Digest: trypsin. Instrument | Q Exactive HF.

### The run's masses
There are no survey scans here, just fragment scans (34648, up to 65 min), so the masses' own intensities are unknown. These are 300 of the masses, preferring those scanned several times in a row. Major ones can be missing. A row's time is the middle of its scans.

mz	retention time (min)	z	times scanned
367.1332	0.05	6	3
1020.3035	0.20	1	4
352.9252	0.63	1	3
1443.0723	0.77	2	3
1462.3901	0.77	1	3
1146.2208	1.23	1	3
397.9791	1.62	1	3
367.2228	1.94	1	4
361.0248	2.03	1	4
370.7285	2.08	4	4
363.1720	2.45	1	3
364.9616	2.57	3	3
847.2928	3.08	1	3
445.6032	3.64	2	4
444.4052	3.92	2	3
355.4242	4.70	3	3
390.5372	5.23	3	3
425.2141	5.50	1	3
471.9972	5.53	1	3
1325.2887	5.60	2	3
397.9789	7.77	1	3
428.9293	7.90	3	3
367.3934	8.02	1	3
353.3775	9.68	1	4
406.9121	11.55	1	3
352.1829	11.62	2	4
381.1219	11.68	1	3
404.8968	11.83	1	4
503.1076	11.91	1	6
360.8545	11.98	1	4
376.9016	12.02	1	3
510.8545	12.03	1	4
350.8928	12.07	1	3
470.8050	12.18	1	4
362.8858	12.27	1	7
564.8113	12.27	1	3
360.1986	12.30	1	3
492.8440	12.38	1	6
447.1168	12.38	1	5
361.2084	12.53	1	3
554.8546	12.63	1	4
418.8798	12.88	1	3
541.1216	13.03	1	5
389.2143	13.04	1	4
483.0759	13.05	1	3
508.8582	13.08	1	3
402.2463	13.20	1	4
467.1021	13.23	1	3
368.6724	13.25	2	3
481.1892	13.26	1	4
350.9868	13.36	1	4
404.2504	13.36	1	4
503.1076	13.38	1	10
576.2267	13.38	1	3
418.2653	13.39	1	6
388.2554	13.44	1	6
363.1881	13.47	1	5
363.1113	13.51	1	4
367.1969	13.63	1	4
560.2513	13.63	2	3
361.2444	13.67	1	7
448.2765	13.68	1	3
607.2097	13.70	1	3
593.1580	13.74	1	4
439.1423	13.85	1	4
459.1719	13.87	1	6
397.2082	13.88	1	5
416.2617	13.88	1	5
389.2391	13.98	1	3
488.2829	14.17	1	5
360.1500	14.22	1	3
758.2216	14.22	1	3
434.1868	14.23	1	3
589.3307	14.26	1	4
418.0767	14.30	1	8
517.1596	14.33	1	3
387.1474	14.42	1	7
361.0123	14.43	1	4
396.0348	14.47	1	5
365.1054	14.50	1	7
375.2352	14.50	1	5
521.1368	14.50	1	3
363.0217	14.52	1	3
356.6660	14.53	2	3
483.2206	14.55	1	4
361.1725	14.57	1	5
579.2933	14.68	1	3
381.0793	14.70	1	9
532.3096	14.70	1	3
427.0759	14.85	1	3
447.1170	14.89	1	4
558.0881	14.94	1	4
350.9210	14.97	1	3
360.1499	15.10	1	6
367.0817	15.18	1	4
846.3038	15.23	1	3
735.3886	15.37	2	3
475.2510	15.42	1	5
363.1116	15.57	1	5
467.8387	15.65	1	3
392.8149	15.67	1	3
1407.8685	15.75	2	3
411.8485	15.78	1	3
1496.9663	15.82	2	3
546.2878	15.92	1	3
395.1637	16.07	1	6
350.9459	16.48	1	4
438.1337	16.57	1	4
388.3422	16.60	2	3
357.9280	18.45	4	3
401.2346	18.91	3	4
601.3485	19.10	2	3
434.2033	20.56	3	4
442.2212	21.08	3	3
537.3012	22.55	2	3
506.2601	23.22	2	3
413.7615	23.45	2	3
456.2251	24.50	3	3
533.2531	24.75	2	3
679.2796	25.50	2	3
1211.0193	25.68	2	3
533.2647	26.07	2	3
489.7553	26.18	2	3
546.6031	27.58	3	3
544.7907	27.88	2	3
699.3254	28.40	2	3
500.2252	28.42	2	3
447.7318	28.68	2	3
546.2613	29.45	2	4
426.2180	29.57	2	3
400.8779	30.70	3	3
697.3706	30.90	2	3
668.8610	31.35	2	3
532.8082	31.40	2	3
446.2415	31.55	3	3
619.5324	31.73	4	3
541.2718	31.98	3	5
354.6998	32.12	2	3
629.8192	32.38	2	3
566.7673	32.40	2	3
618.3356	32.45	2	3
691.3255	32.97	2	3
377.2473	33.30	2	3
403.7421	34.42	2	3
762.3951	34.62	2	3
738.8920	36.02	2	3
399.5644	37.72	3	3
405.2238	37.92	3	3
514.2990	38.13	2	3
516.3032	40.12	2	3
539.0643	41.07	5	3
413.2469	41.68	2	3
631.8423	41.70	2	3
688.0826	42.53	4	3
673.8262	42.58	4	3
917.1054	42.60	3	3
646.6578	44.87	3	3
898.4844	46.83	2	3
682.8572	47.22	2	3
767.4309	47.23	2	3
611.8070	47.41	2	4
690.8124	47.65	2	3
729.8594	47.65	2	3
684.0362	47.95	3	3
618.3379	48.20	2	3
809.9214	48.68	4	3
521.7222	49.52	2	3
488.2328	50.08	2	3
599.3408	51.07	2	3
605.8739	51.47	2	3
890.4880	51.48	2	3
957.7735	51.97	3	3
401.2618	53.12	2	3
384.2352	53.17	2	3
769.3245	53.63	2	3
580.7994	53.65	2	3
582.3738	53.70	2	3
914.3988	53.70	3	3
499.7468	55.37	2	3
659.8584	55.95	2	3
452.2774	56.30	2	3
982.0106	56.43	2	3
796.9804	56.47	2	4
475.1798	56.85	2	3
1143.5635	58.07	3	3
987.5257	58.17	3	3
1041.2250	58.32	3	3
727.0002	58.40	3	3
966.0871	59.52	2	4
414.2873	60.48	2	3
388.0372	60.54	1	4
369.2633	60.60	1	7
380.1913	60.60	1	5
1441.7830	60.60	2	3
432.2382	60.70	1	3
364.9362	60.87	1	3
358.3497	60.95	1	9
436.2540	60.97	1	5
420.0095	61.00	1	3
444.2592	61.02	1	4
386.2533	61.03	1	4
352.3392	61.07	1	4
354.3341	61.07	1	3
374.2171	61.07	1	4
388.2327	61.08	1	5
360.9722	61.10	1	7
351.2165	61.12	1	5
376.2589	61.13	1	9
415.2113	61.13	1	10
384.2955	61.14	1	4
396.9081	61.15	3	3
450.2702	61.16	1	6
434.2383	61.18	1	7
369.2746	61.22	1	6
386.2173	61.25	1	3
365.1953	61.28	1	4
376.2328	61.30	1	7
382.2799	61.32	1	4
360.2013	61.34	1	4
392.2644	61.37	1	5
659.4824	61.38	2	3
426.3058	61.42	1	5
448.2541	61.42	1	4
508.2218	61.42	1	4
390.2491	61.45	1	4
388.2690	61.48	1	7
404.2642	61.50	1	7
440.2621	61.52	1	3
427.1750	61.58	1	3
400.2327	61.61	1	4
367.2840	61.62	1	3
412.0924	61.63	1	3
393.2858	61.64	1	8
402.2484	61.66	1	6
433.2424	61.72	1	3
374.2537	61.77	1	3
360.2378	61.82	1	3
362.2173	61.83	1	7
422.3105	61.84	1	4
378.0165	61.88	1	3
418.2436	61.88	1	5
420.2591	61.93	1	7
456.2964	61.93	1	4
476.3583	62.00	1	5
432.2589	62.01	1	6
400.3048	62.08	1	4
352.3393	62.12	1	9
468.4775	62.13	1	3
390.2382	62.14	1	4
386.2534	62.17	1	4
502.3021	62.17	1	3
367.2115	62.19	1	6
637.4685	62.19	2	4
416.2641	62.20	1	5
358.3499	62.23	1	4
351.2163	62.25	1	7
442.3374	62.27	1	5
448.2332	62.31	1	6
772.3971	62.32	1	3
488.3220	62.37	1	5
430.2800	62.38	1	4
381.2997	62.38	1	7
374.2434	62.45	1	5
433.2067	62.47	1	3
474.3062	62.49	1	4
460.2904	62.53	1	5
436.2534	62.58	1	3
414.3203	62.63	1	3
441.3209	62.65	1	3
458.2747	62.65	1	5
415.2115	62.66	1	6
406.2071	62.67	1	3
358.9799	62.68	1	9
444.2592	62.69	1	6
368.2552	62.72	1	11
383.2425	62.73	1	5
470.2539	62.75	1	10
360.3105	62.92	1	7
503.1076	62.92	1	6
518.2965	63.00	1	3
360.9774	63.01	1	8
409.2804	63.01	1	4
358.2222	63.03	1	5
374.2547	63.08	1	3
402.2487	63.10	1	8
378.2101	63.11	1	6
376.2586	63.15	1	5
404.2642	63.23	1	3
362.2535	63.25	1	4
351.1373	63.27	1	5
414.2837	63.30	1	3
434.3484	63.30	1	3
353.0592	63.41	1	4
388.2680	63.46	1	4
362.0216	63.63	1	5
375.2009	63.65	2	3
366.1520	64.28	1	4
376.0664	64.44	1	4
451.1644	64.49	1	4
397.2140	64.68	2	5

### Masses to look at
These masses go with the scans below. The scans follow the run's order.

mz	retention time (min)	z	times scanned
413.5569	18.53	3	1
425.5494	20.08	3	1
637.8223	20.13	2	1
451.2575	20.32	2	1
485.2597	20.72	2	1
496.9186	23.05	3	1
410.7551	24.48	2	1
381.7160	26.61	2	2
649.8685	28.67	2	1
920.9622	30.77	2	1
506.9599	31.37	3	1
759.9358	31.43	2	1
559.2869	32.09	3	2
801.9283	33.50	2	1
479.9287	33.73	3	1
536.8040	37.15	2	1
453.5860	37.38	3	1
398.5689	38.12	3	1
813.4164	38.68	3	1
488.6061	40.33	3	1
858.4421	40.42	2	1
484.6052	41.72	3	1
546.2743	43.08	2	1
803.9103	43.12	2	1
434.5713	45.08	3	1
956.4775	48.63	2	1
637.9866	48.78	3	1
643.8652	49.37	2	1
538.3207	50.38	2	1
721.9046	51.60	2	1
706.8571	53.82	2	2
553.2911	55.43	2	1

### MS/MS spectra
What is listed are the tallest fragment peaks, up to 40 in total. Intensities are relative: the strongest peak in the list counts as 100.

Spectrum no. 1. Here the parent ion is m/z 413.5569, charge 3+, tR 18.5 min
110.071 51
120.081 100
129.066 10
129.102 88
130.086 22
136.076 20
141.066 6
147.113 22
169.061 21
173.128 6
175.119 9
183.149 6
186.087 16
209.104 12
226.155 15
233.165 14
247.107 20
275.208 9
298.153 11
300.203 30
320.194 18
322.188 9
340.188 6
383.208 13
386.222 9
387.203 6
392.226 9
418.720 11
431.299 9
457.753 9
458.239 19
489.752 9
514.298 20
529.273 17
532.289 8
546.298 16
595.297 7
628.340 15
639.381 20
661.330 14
Annotation:
147.113: y1 +K
275.208: y2 +K
431.299: y4 +GV
489.752: y8^2+
546.298: y9^2+ +L
532.289: b4
661.330: b5 +E
129.102: y1-H2O
130.086: y1-NH3
457.753: y8-CH4SO^2+
514.298: y9-CH4SO^2+
233.165: a2
392.226: precursor-CH4SO^3+
120.081: F immonium
Candidate: FLRDEM(+15.99)GVKK (0.99)

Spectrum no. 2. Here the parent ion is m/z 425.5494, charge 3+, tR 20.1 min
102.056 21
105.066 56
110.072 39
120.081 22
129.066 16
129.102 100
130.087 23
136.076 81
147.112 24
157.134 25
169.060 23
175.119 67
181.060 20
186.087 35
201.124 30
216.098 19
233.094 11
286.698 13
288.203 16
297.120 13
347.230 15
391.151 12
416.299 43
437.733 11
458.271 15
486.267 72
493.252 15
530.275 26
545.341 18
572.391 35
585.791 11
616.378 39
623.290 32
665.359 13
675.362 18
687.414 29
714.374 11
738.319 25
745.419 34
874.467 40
Annotation:
175.119: y1 +R
288.203: y2 +L
416.299: y3 +K
545.341: y4 +E
616.378: y5 +A
745.419: y6 +E
874.467: y7 +E
437.733: y7^2+
530.275: y9^2+ +GQ
216.098: b2 +SQ
493.252: y8-NH3^2+
585.791: y10-NH3^2+
102.056: E immonium
Candidate: SQGQEEAEKLR (0.99)

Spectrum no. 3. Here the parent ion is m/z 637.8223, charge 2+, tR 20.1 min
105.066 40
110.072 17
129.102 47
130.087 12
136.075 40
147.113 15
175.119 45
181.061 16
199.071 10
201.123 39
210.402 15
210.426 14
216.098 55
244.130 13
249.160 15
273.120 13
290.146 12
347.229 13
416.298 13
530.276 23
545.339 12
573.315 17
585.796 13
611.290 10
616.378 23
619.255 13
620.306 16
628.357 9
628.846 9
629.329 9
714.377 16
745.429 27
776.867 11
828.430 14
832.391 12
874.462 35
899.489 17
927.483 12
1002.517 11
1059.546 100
The same neutral mass as scan 2, in a different charge state and at about the same time. Recurring here: scan 2's b2, y1, y3, y4, y5, y7 and y9^2+.
Annotation:
175.119: y1 +R
416.298: y3 +KL
545.339: y4 +E
616.378: y5 +A
874.462: y7 +EE
1002.517: y8 +Q
1059.546: y9 +G
530.276: y9^2+
216.098: b2 +SQ
273.120: b3 +G
585.796: y10-NH3^2+
199.071: b2-NH3
Candidate: SQGQEEAEKLR (0.99)

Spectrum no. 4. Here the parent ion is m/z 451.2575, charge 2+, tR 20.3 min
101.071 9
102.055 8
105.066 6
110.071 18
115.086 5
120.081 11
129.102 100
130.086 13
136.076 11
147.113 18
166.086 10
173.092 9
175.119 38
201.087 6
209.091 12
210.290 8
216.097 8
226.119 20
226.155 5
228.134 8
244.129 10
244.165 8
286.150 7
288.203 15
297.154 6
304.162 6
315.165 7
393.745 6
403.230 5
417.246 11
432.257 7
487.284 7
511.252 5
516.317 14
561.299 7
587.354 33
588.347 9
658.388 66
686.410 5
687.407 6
Annotation:
175.119: y1 +R
304.162: y2 +E
417.246: y3 +L
516.317: y4 +V
587.354: y5 +A
658.388: y6 +A
393.745: y7^2+ +K
244.129: b2 +DK
315.165: b3 +A
286.150: y2-H2O
226.119: b2-H2O
297.154: b3-H2O
102.055: E immonium
Candidate: DKAAVLER (0.99)

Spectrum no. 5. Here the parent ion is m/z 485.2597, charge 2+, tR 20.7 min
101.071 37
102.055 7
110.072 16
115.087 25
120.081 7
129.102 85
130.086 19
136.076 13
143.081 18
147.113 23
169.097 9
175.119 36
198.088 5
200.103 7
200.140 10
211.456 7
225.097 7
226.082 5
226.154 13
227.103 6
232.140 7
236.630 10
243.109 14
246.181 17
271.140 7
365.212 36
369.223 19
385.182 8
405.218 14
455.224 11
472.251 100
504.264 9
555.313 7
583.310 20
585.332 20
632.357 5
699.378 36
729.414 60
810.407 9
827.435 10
Annotation:
175.119: y1 +R
472.251: y4 +PAE
236.630: y4^2+
585.332: y5 +I
699.378: y6 +N
827.435: y7 +Q
143.081: b2 +AA
271.140: b3 +Q
385.182: b4 +N
455.224: y4-NH3
810.407: y7-NH3
405.218: y7-H2O^2+
115.087: a2
101.071: Q immonium
102.055: E immonium
Candidate: AAQNIPAER (0.99)

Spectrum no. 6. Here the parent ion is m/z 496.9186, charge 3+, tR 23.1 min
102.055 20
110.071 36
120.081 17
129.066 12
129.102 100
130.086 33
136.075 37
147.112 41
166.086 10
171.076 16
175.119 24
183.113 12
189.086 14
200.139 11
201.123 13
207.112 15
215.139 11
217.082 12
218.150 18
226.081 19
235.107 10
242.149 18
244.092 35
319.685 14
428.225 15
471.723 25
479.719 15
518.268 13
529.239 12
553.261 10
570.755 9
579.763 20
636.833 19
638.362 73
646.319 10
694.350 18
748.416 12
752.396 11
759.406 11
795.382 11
Annotation: none made
Candidate: not identified

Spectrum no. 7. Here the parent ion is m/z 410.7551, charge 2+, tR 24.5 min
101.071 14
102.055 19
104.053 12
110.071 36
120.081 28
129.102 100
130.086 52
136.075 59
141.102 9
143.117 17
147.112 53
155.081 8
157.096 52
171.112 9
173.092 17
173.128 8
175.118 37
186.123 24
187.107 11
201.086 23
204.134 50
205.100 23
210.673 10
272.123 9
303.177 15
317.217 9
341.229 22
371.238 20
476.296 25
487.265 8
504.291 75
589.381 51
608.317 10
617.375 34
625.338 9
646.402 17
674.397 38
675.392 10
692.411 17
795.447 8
Annotation:
147.112: y1 +K
204.134: y2 +G
317.217: y3 +L
341.229: b3 +RAL
504.291: b4 +Y
617.375: b5 +L
674.397: b6 +G
129.102: y1-H2O
130.086: y1-NH3
186.123: y2-H2O
187.107: y2-NH3
487.265: b4-NH3
476.296: a4
589.381: a5
646.402: a6
136.075: Y immonium
Candidate: RALYLGK (0.98)

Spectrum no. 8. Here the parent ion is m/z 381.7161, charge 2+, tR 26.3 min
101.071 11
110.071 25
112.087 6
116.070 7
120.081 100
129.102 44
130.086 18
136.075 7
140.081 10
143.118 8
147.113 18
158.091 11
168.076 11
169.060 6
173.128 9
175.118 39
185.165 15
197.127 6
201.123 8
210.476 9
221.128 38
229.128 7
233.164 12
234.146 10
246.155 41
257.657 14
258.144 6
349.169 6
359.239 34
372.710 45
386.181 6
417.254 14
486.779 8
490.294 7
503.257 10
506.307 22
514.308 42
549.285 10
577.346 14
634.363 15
Annotation:
175.118: y1 +R
246.155: y2 +A
359.239: y3 +I
506.307: y4 +F
577.346: y5 +A
634.363: y6 +G
168.076: b2-H2O
169.060: b2-NH3
386.181: b4-H2O
101.071: a1
158.091: a2
229.128: a3
372.710: precursor-H2O^2+
112.087: R-NH3 immonium
120.081: F immonium
Candidate: QGAFIAR (0.99)

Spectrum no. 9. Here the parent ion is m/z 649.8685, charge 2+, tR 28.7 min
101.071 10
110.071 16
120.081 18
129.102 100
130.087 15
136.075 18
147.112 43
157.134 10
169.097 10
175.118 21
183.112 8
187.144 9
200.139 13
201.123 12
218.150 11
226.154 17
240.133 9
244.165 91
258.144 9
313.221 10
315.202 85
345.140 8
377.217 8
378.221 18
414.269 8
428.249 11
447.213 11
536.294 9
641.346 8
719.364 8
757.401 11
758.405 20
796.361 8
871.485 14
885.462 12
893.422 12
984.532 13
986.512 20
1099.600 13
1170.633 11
Annotation: none made
Candidate: none found

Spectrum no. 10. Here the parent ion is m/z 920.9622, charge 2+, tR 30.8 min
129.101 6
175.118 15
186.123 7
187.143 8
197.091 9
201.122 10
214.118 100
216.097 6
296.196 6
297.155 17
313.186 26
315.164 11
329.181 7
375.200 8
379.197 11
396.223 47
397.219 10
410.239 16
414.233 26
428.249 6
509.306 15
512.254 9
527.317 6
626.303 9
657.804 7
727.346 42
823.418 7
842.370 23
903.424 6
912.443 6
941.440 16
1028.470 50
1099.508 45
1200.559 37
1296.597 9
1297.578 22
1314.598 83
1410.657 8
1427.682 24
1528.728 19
Annotation:
175.118: y1 +R
375.200: y3 +AE
512.254: y4 +H
626.303: y5 +N
727.346: y6 +T
842.370: y7 +D
941.440: y8 +V
1028.470: y9 +S
1099.508: y10 +A
1200.559: y11 +T
1314.598: y12 +N
657.804: y12^2+
1427.682: y13 +I
1528.728: y14 +T
214.118: b2 +VN
313.186: b3 +V
414.233: b4 +T
527.317: b5 +I
1296.597: y12-H2O
1297.578: y12-NH3
1410.657: y13-NH3
197.091: b2-NH3
396.223: b4-H2O
509.306: b5-H2O
186.123: a2
912.443: precursor-NH3^2+
201.122: int(VT)
216.097: int(NT)
297.155: int(NVT-H2O)
315.164: int(NVT)
329.181: int(TIN)
428.249: int(NVTI)
Candidate: VNVTINTASVDTNHAER (0.99)

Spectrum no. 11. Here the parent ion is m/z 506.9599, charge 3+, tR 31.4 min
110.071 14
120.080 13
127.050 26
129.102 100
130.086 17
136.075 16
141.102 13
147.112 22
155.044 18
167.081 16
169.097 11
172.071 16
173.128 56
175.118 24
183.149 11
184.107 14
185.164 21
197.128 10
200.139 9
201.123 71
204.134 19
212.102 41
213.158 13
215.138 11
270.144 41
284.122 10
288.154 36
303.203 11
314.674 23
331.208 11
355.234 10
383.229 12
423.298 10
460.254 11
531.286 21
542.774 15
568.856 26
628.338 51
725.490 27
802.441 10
Annotation:
147.112: y1 +K
204.134: y2 +G
303.203: y3 +V
725.490: y7
568.856: y11^2+
172.071: b2 +GN
129.102: y1-H2O
130.086: y1-NH3
155.044: b2-NH3
Candidate: GNPNPDAKPIVLVGK (0.90)

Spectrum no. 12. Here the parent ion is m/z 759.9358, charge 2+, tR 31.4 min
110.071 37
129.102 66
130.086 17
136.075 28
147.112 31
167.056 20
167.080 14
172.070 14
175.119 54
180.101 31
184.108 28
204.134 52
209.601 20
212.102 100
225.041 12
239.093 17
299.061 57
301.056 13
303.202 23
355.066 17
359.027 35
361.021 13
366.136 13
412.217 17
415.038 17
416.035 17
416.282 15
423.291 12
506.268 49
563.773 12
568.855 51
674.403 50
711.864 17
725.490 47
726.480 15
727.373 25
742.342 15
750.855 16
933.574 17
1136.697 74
The same neutral mass as scan 11, at another charge and at about the same time. Shared peaks include scan 11's b2, y1, y2, y3, y7 and y11^2+.
Annotation:
147.112: y1 +K
204.134: y2 +G
303.202: y3 +V
416.282: y4 +L
725.490: y7 +PIV
1136.697: y11
568.855: y11^2+
674.403: y13^2+ +PN
172.070: b2 +GN
129.102: y1-H2O
130.086: y1-NH3
366.136: b4-NH3
412.217: int(PDAK)
Candidate: GNPNPDAKPIVLVGK (0.99)

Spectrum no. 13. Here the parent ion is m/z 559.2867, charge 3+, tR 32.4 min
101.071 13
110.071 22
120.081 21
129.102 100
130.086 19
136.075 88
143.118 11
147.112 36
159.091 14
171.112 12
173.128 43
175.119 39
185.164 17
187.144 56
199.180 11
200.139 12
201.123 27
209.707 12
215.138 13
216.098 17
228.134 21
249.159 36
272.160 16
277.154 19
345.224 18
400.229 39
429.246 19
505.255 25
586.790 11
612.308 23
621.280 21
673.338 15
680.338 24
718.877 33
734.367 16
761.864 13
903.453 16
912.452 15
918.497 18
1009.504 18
Annotation:
147.112: y1 +K
429.246: y4 +PQG
912.452: y9
1009.504: y10 +P
505.255: y10^2+
586.790: y11^2+ +Y
228.134: b3 +GGI
129.102: y1-H2O
130.086: y1-NH3
200.139: a3
101.071: Q immonium
110.071: H immonium
136.075: Y immonium
Candidate: GGIYIYPSTASHPQGK (0.90)

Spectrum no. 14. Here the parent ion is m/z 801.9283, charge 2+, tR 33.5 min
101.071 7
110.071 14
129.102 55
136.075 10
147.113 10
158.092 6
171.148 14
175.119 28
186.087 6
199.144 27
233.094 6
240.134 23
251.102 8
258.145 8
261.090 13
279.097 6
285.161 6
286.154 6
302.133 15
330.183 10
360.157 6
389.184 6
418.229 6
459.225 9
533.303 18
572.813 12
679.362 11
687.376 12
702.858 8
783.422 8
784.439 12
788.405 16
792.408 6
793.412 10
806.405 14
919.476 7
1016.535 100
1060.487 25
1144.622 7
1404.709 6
Annotation:
175.119: y1 +R
533.303: y5
806.405: y8 +GTD
919.476: y9 +L
1016.535: y10 +P
1144.622: y11 +K
572.813: y11^2+
1404.709: y13 +ME
702.858: y13^2+
199.144: b2 +VV
330.183: b3 +M
459.225: b4 +E
158.092: y1-NH3
171.148: a2
793.412: precursor-NH3^2+
233.094: int(ME-CO)
240.134: int(EK-H2O)
258.145: int(EK)
261.090: int(ME)
360.157: int(VME)
389.184: int(MEK)
Candidate: VVMEKPLGTDLASSR (0.99)

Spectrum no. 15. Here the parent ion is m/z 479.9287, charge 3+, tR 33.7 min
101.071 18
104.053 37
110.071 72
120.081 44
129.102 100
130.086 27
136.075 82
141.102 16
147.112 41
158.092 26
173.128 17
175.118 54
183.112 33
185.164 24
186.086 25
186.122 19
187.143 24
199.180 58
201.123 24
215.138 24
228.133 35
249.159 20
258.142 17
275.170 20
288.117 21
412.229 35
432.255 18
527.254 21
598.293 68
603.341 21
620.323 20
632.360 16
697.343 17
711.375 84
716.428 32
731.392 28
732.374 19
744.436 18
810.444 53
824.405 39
Annotation:
147.112: y1 +K
275.170: y2 +Q
412.229: y3 +H
527.254: y4 +D
598.293: y5 +A
711.375: y6 +I
810.444: y7 +V
228.133: b2 +LN
129.102: y1-H2O
130.086: y1-NH3
258.142: y2-NH3
288.117: int(ADT)
101.071: Q immonium
110.071: H immonium
Candidate: LNADTLVIADHQK (0.99)

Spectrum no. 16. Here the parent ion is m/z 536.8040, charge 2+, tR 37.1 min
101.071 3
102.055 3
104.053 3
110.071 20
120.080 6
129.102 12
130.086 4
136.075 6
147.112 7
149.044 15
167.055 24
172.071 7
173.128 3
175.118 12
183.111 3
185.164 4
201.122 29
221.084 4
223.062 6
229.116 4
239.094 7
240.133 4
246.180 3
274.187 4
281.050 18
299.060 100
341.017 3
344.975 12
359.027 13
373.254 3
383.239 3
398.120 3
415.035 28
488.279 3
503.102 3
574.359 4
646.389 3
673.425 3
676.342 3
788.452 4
Annotation:
147.112: y1 +K
246.180: y2 +V
574.359: y5 +TLN
673.425: y6 +V
788.452: y7 +D
172.071: b2 +GN
129.102: y1-H2O
130.086: y1-NH3
Candidate: GNIDVTLNVK (0.90)

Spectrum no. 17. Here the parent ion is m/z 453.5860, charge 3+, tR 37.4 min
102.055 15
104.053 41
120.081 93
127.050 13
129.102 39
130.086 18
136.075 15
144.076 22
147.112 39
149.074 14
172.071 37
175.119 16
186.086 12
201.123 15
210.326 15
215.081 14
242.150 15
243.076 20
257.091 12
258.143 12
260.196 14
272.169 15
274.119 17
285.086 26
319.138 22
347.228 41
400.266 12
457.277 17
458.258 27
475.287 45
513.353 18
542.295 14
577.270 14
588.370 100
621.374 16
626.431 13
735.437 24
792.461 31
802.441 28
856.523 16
Annotation:
175.119: y1 +R
272.169: y2 +P
400.266: y3 +K
513.353: y4 +L
626.431: y5 +L
856.523: y7 +TE
243.076: b2-NH3
102.055: E immonium
104.053: M immonium
Candidate: MQGSVTELLKPR (0.75)

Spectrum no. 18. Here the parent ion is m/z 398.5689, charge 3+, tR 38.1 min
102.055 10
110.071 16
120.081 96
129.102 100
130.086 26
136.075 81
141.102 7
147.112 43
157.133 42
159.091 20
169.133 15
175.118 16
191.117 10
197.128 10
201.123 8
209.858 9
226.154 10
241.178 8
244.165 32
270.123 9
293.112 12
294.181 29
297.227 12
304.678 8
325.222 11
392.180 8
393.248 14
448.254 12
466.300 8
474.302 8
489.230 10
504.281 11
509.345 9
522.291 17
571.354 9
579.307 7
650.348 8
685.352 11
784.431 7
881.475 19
Annotation:
147.112: y1 +K
294.181: y2 +F
393.248: y3 +V
197.128: y3^2+
522.291: y4 +E
685.352: y5 +Y
881.475: y7 +PV
509.345: b5
129.102: y1-H2O
130.086: y1-NH3
504.281: y4-H2O
157.133: a2
226.154: int(KP)
293.112: int(YE)
325.222: int(KPV)
392.180: int(VYE)
489.230: int(PVYE)
102.055: E immonium
120.081: F immonium
136.075: Y immonium
Candidate: AIKPVYEVFK (0.99)

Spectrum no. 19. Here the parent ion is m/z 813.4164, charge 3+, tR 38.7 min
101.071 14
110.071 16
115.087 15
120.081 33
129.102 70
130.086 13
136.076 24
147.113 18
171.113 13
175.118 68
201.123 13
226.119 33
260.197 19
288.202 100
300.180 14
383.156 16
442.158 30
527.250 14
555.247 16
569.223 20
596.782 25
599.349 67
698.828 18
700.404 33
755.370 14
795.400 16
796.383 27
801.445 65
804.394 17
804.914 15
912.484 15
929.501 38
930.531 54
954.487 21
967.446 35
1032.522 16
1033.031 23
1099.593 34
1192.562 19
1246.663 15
Annotation:
175.118: y1 +R
288.202: y2 +L
599.349: y5 +PVD
300.180: y5^2+
700.404: y6 +T
801.445: y7 +T
929.501: y8 +Q
1246.663: y11 +FGL
967.446: b8
1192.562: b10 +PQ
596.782: b10^2+
698.828: b12^2+ +FG
755.370: b13^2+ +L
912.484: y8-NH3
171.113: int(GL)
226.119: int(PQ)
101.071: Q immonium
110.071: H immonium
120.081: F immonium
Candidate: VKETHQDEPQFGLQTTPVDLR (0.98)

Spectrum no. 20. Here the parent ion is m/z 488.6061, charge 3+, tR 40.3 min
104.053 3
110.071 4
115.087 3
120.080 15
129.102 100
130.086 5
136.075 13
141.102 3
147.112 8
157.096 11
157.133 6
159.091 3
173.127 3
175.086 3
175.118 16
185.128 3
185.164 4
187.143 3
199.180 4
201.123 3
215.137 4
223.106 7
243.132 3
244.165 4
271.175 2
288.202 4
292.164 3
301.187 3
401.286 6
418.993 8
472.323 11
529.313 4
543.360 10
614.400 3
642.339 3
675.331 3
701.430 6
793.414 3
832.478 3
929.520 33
Annotation:
175.118: y1 +R
288.202: y2 +L
401.286: y3 +L
472.323: y4 +A
543.360: y5 +A
614.400: y6 +A
701.430: y7 +S
929.520: y9 +PM
529.313: y10^2+ +K
157.096: b2 +GV
271.175: y2-NH3
129.102: a2
157.133: int(AL-CO)
185.128: int(AL)
292.164: int(YK)
104.053: M immonium
136.075: Y immonium
Candidate: GVSYKPMSAAALLR (0.99)

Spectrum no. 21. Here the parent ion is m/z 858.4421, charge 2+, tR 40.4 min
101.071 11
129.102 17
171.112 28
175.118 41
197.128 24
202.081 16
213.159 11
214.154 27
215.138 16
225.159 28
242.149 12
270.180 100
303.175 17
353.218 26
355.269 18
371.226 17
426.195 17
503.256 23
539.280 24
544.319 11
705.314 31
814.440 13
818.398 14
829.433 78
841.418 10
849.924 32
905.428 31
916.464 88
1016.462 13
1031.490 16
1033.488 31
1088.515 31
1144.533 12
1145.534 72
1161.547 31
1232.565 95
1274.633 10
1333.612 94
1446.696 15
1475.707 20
Annotation:
175.118: y1 +R
544.319: y5
829.433: y8 +PGM
916.464: y9 +S
1031.490: y10 +D
1088.515: y11 +G
1145.534: y12 +G
1232.565: y13 +S
1333.612: y14 +T
1446.696: y15 +L
171.112: b2 +IG
270.180: b3 +V
849.924: precursor-NH3^2+
197.128: int(LT-H2O)
202.081: int(SGG)
213.159: int(VL)
215.138: int(LT)
371.226: int(GVLT)
Candidate: IGVLTSGGDSPGMNAAIR (0.99)

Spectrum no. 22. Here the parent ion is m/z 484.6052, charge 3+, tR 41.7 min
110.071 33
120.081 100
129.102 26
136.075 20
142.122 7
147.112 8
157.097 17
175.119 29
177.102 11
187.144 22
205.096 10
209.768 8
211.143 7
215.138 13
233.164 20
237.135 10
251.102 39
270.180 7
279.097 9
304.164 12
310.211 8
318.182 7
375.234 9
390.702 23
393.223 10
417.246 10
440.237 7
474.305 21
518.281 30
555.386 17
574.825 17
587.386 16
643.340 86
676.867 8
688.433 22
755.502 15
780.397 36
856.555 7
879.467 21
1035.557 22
Annotation:
175.119: y1 +R
643.340: y5
780.397: y6 +H
390.702: y6^2+
879.467: y7 +V
440.237: y7^2+
676.867: y12^2+
157.097: b2 +VG
304.164: b3 +F
417.246: b4 +I
1035.557: b10
518.281: b10^2+
574.825: b11^2+ +L
129.102: a2
177.102: int(GF-CO)
205.096: int(GF)
237.135: int(VH)
270.180: int(IGV)
318.182: int(GFI)
393.223: int(GVVH)
110.071: H immonium
120.081: F immonium
Candidate: VGFIGVVHPELER (0.99)
Apparently also in the isolation window: DYTLVLSR [z=2] - b2 279.097, y3 375.234, y4 474.305, y5 587.386, y6 688.433

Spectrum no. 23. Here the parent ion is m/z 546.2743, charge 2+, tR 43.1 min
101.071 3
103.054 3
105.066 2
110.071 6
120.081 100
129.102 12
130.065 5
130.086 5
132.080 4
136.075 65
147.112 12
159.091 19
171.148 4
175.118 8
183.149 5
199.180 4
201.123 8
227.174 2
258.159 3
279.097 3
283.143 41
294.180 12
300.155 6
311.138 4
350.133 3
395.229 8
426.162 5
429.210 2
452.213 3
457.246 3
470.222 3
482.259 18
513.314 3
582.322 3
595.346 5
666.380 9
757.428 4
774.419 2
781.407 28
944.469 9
Annotation:
147.112: y1 +K
294.180: y2 +F
395.229: y3 +T
482.259: y4 +S
595.346: y5 +I
666.380: y6 +A
781.407: y7 +D
944.469: y8 +Y
311.138: b2 +FY
426.162: b3 +D
129.102: y1-H2O
130.086: y1-NH3
283.143: a2
201.123: int(IS)
279.097: int(YD)
300.155: int(DAI)
350.133: int(YDA)
120.081: F immonium
136.075: Y immonium
Candidate: FYDAISTFK (0.99)

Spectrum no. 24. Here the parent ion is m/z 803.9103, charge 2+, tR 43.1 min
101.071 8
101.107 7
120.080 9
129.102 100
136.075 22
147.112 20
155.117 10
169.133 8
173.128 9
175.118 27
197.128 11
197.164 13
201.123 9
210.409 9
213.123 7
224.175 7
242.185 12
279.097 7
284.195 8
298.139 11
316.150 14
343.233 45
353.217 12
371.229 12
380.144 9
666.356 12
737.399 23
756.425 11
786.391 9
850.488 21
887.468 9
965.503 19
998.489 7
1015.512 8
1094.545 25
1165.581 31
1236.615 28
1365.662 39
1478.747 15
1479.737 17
Annotation:
147.112: y1 +K
343.233: y3 +PV
756.425: y7
887.468: y8 +M
1015.512: y9 +Q
201.123: b2 +VT
316.150: b3 +D
129.102: y1-H2O
998.489: y9-NH3
298.139: b3-H2O
173.128: a2
380.144: int(TDY)
101.071: Q immonium
101.107: K immonium
136.075: Y immonium
Candidate: VTDYLQMGQEVPVK (0.99)

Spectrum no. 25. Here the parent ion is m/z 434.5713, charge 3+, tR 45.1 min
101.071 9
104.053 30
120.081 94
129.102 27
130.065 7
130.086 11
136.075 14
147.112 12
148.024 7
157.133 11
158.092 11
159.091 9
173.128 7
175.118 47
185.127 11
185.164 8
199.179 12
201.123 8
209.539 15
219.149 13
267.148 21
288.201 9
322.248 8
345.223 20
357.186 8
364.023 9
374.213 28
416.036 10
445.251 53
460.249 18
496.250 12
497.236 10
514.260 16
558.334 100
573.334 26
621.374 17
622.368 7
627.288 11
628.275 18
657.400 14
Annotation:
175.118: y1 +R
374.213: y3 +AQ
445.251: y4 +A
558.334: y5 +L
657.400: y6 +V
514.260: b5
158.092: y1-NH3
357.186: y3-NH3
496.250: b5-H2O
497.236: b5-NH3
627.288: b6-H2O
628.275: b6-NH3
101.071: a1
157.133: int(LA-CO)
173.128: int(SL-CO)
185.127: int(LA)
201.123: int(SL)
104.053: M immonium
Candidate: QSLANMVLAAQR (0.99)

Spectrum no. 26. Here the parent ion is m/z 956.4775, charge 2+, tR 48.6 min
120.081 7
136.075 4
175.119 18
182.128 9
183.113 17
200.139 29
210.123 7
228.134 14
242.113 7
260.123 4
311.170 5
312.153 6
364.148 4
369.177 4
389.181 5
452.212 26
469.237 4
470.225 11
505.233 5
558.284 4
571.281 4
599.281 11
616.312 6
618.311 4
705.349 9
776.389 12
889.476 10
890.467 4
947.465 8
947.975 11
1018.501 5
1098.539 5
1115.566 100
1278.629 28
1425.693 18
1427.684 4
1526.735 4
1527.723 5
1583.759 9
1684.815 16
Annotation:
175.119: y1 +R
505.233: y4 +NTD
618.311: y5 +L
705.349: y6 +S
776.389: y7 +A
889.476: y8 +L
1018.501: y9 +E
1115.566: y10 +P
558.284: y10^2+
1278.629: y11 +Y
1425.693: y12 +F
1526.735: y13 +T
1583.759: y14 +G
1684.815: y15 +T
228.134: b2 +QV
1098.539: y10-NH3
210.123: b2-H2O
311.170: b3-H2O
312.153: b3-NH3
369.177: b4-NH3
469.237: b5-H2O
470.225: b5-NH3
616.312: b6-H2O
200.139: a2
947.465: precursor-H2O^2+
947.975: precursor-NH3^2+
242.113: int(TGT-H2O)
260.123: int(TGT)
120.081: F immonium
136.075: Y immonium
Candidate: QVTGTFYPELASLNTDR (0.99)

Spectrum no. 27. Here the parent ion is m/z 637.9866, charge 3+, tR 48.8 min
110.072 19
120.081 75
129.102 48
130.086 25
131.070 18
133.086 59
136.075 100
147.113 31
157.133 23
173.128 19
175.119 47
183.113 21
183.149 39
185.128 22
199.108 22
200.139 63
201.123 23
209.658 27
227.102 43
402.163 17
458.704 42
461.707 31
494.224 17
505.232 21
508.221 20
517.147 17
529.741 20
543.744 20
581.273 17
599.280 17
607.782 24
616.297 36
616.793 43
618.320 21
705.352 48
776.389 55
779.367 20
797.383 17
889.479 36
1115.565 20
The same neutral mass as scan 26, at another charge and at about the same time. Recurring here: that scan's y1, y4, y5, y6, y7, y8 and y10.
Annotation:
175.119: y1 +R
505.232: y4 +NTD
618.320: y5 +L
705.352: y6 +S
776.389: y7 +A
889.479: y8 +L
1115.565: y10 +PE
797.383: b7
779.367: b7-H2O
200.139: a2
157.133: int(LA-CO)
173.128: int(VT-CO)
183.113: int(VT-H2O)
185.128: int(LA)
199.108: int(PE-CO)
201.123: int(VT)
227.102: int(PE)
120.081: F immonium
136.075: Y immonium
Candidate: QVTGTFYPELASLNTDR (0.90)

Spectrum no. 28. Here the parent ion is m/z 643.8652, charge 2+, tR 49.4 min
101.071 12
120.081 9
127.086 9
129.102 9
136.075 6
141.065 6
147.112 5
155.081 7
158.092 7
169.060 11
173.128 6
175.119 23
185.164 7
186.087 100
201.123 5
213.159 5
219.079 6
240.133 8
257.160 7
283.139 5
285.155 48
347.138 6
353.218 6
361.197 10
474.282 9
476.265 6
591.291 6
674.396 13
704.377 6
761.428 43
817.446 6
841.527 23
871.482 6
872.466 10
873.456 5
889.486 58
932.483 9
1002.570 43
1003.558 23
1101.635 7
Annotation:
175.119: y1 +R
361.197: y2 +W
474.282: y3 +L
674.396: y5 +SI
761.428: y6 +S
889.486: y7 +Q
1002.570: y8 +L
1101.635: y9 +V
186.087: b2 +AN
285.155: b3 +V
871.482: y7-H2O
872.466: y7-NH3
169.060: b2-NH3
158.092: a2
257.160: a3
173.128: int(SI-CO)
185.164: int(VL-CO)
201.123: int(SI)
213.159: int(VL)
101.071: Q immonium
Candidate: ANVLQSSILWR (0.99)
Apparently also in the isolation window: GPQADLIDAVMR [z=2] - b2 155.081, b3 283.139, y4 476.265, y5 591.291, y6 704.377, y8 932.483

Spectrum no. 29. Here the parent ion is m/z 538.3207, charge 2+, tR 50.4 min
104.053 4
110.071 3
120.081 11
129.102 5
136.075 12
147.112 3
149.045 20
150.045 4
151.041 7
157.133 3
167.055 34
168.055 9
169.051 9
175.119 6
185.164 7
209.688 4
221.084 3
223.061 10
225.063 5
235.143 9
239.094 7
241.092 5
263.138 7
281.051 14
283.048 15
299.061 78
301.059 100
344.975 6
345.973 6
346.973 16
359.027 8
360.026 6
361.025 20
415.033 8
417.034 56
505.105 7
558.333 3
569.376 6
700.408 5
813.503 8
Annotation:
175.119: y1 +R
569.376: y5
700.408: y6 +M
813.503: y7 +I
263.138: b2 +YV
235.143: a2
104.053: M immonium
136.075: Y immonium
Candidate: YVIMPLALR (0.90)

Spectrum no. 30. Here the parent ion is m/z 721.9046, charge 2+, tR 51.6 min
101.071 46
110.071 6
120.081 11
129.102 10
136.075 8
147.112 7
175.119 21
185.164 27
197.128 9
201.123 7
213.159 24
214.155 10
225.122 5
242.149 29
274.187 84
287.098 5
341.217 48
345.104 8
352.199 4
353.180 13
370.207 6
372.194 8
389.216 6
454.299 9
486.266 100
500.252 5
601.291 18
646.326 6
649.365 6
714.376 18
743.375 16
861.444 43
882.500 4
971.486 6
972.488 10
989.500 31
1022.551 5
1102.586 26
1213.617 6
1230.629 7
Annotation:
175.119: y1 +R
274.187: y2 +V
389.216: y3 +D
486.266: y4 +P
601.291: y5 +D
714.376: y6 +I
861.444: y7 +F
989.500: y8 +Q
1102.586: y9 +L
213.159: b2 +VL
341.217: b3 +Q
454.299: b4 +L
971.486: y8-H2O
1213.617: y10-NH3
185.164: a2
214.155: int(LQ-CO)
242.149: int(LQ)
370.207: int(QLQ)
101.071: Q immonium
120.081: F immonium
Candidate: VLQLQFIDPDVR (0.99)

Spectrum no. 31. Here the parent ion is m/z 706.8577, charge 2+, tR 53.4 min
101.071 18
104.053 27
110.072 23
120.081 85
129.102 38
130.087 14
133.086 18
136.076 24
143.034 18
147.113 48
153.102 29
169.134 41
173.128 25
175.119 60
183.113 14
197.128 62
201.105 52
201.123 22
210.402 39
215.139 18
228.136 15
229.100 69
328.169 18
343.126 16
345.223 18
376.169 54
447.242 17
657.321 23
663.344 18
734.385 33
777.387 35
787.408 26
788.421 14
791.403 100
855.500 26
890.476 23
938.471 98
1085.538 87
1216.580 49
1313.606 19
Annotation:
175.119: y1 +R
345.223: y3 +GL
734.385: y6 +PYE
791.403: y7 +G
938.471: y8 +F
1085.538: y9 +F
1216.580: y10 +M
657.321: y11^2+ +P
197.128: b2 +VP
328.169: b3 +M
169.134: a2
201.105: int(PM-CO)
229.100: int(PM)
376.169: int(PMF)
104.053: M immonium
120.081: F immonium
136.076: Y immonium
Candidate: VPMFFGPYEGLR (0.99)

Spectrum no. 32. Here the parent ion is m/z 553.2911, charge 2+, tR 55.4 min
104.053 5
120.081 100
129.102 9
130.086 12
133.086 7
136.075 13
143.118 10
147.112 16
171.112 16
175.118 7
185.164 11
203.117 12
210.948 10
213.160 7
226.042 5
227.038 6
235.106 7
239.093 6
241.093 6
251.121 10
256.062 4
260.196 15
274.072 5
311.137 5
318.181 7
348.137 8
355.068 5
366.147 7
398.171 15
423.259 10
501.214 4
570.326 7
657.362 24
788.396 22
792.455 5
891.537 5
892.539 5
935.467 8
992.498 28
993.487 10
Annotation:
147.112: y1 +K
260.196: y2 +I
423.259: y3 +Y
570.326: y4 +F
657.362: y5 +S
788.396: y6 +M
935.467: y7 +F
992.498: y8 +G
171.112: b2 +LG
318.181: b3 +F
129.102: y1-H2O
130.086: y1-NH3
143.118: a2
235.106: int(SF)
311.137: int(FY)
348.137: int(FMS-H2O)
366.147: int(FMS)
398.171: int(SFY)
104.053: M immonium
120.081: F immonium
136.075: Y immonium
Candidate: LGFMSFYIK (0.99)

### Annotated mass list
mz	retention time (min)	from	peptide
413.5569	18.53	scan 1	FLRDEM(+15.99)GVKK
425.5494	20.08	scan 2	SQGQEEAEKLR
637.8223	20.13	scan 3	SQGQEEAEKLR
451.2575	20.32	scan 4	DKAAVLER
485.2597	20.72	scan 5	AAQNIPAER
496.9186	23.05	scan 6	unknown
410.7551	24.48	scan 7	RALYLGK
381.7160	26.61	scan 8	QGAFIAR
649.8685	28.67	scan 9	unknown
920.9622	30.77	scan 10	VNVTINTASVDTNHAER
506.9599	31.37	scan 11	GNPNPDAKPIVLVGK
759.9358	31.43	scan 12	GNPNPDAKPIVLVGK
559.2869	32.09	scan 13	GGIYIYPSTASHPQGK
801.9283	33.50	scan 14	VVMEKPLGTDLASSR
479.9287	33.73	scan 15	LNADTLVIADHQK
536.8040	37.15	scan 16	GNIDVTLNVK
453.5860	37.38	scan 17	MQGSVTELLKPR (uncertain)
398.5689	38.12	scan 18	AIKPVYEVFK
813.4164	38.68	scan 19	VKETHQDEPQFGLQTTPVDLR
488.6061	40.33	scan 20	GVSYKPMSAAALLR
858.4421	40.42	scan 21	IGVLTSGGDSPGMNAAIR
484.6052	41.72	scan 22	VGFIGVVHPELER
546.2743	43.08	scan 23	FYDAISTFK
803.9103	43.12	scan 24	VTDYLQMGQEVPVK
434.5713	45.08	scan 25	QSLANMVLAAQR
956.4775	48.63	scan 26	QVTGTFYPELASLNTDR
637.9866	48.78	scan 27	QVTGTFYPELASLNTDR
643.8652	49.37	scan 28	ANVLQSSILWR
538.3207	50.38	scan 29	YVIMPLALR
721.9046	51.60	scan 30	VLQLQFIDPDVR
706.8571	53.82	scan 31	VPMFFGPYEGLR
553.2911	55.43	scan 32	LGFMSFYIK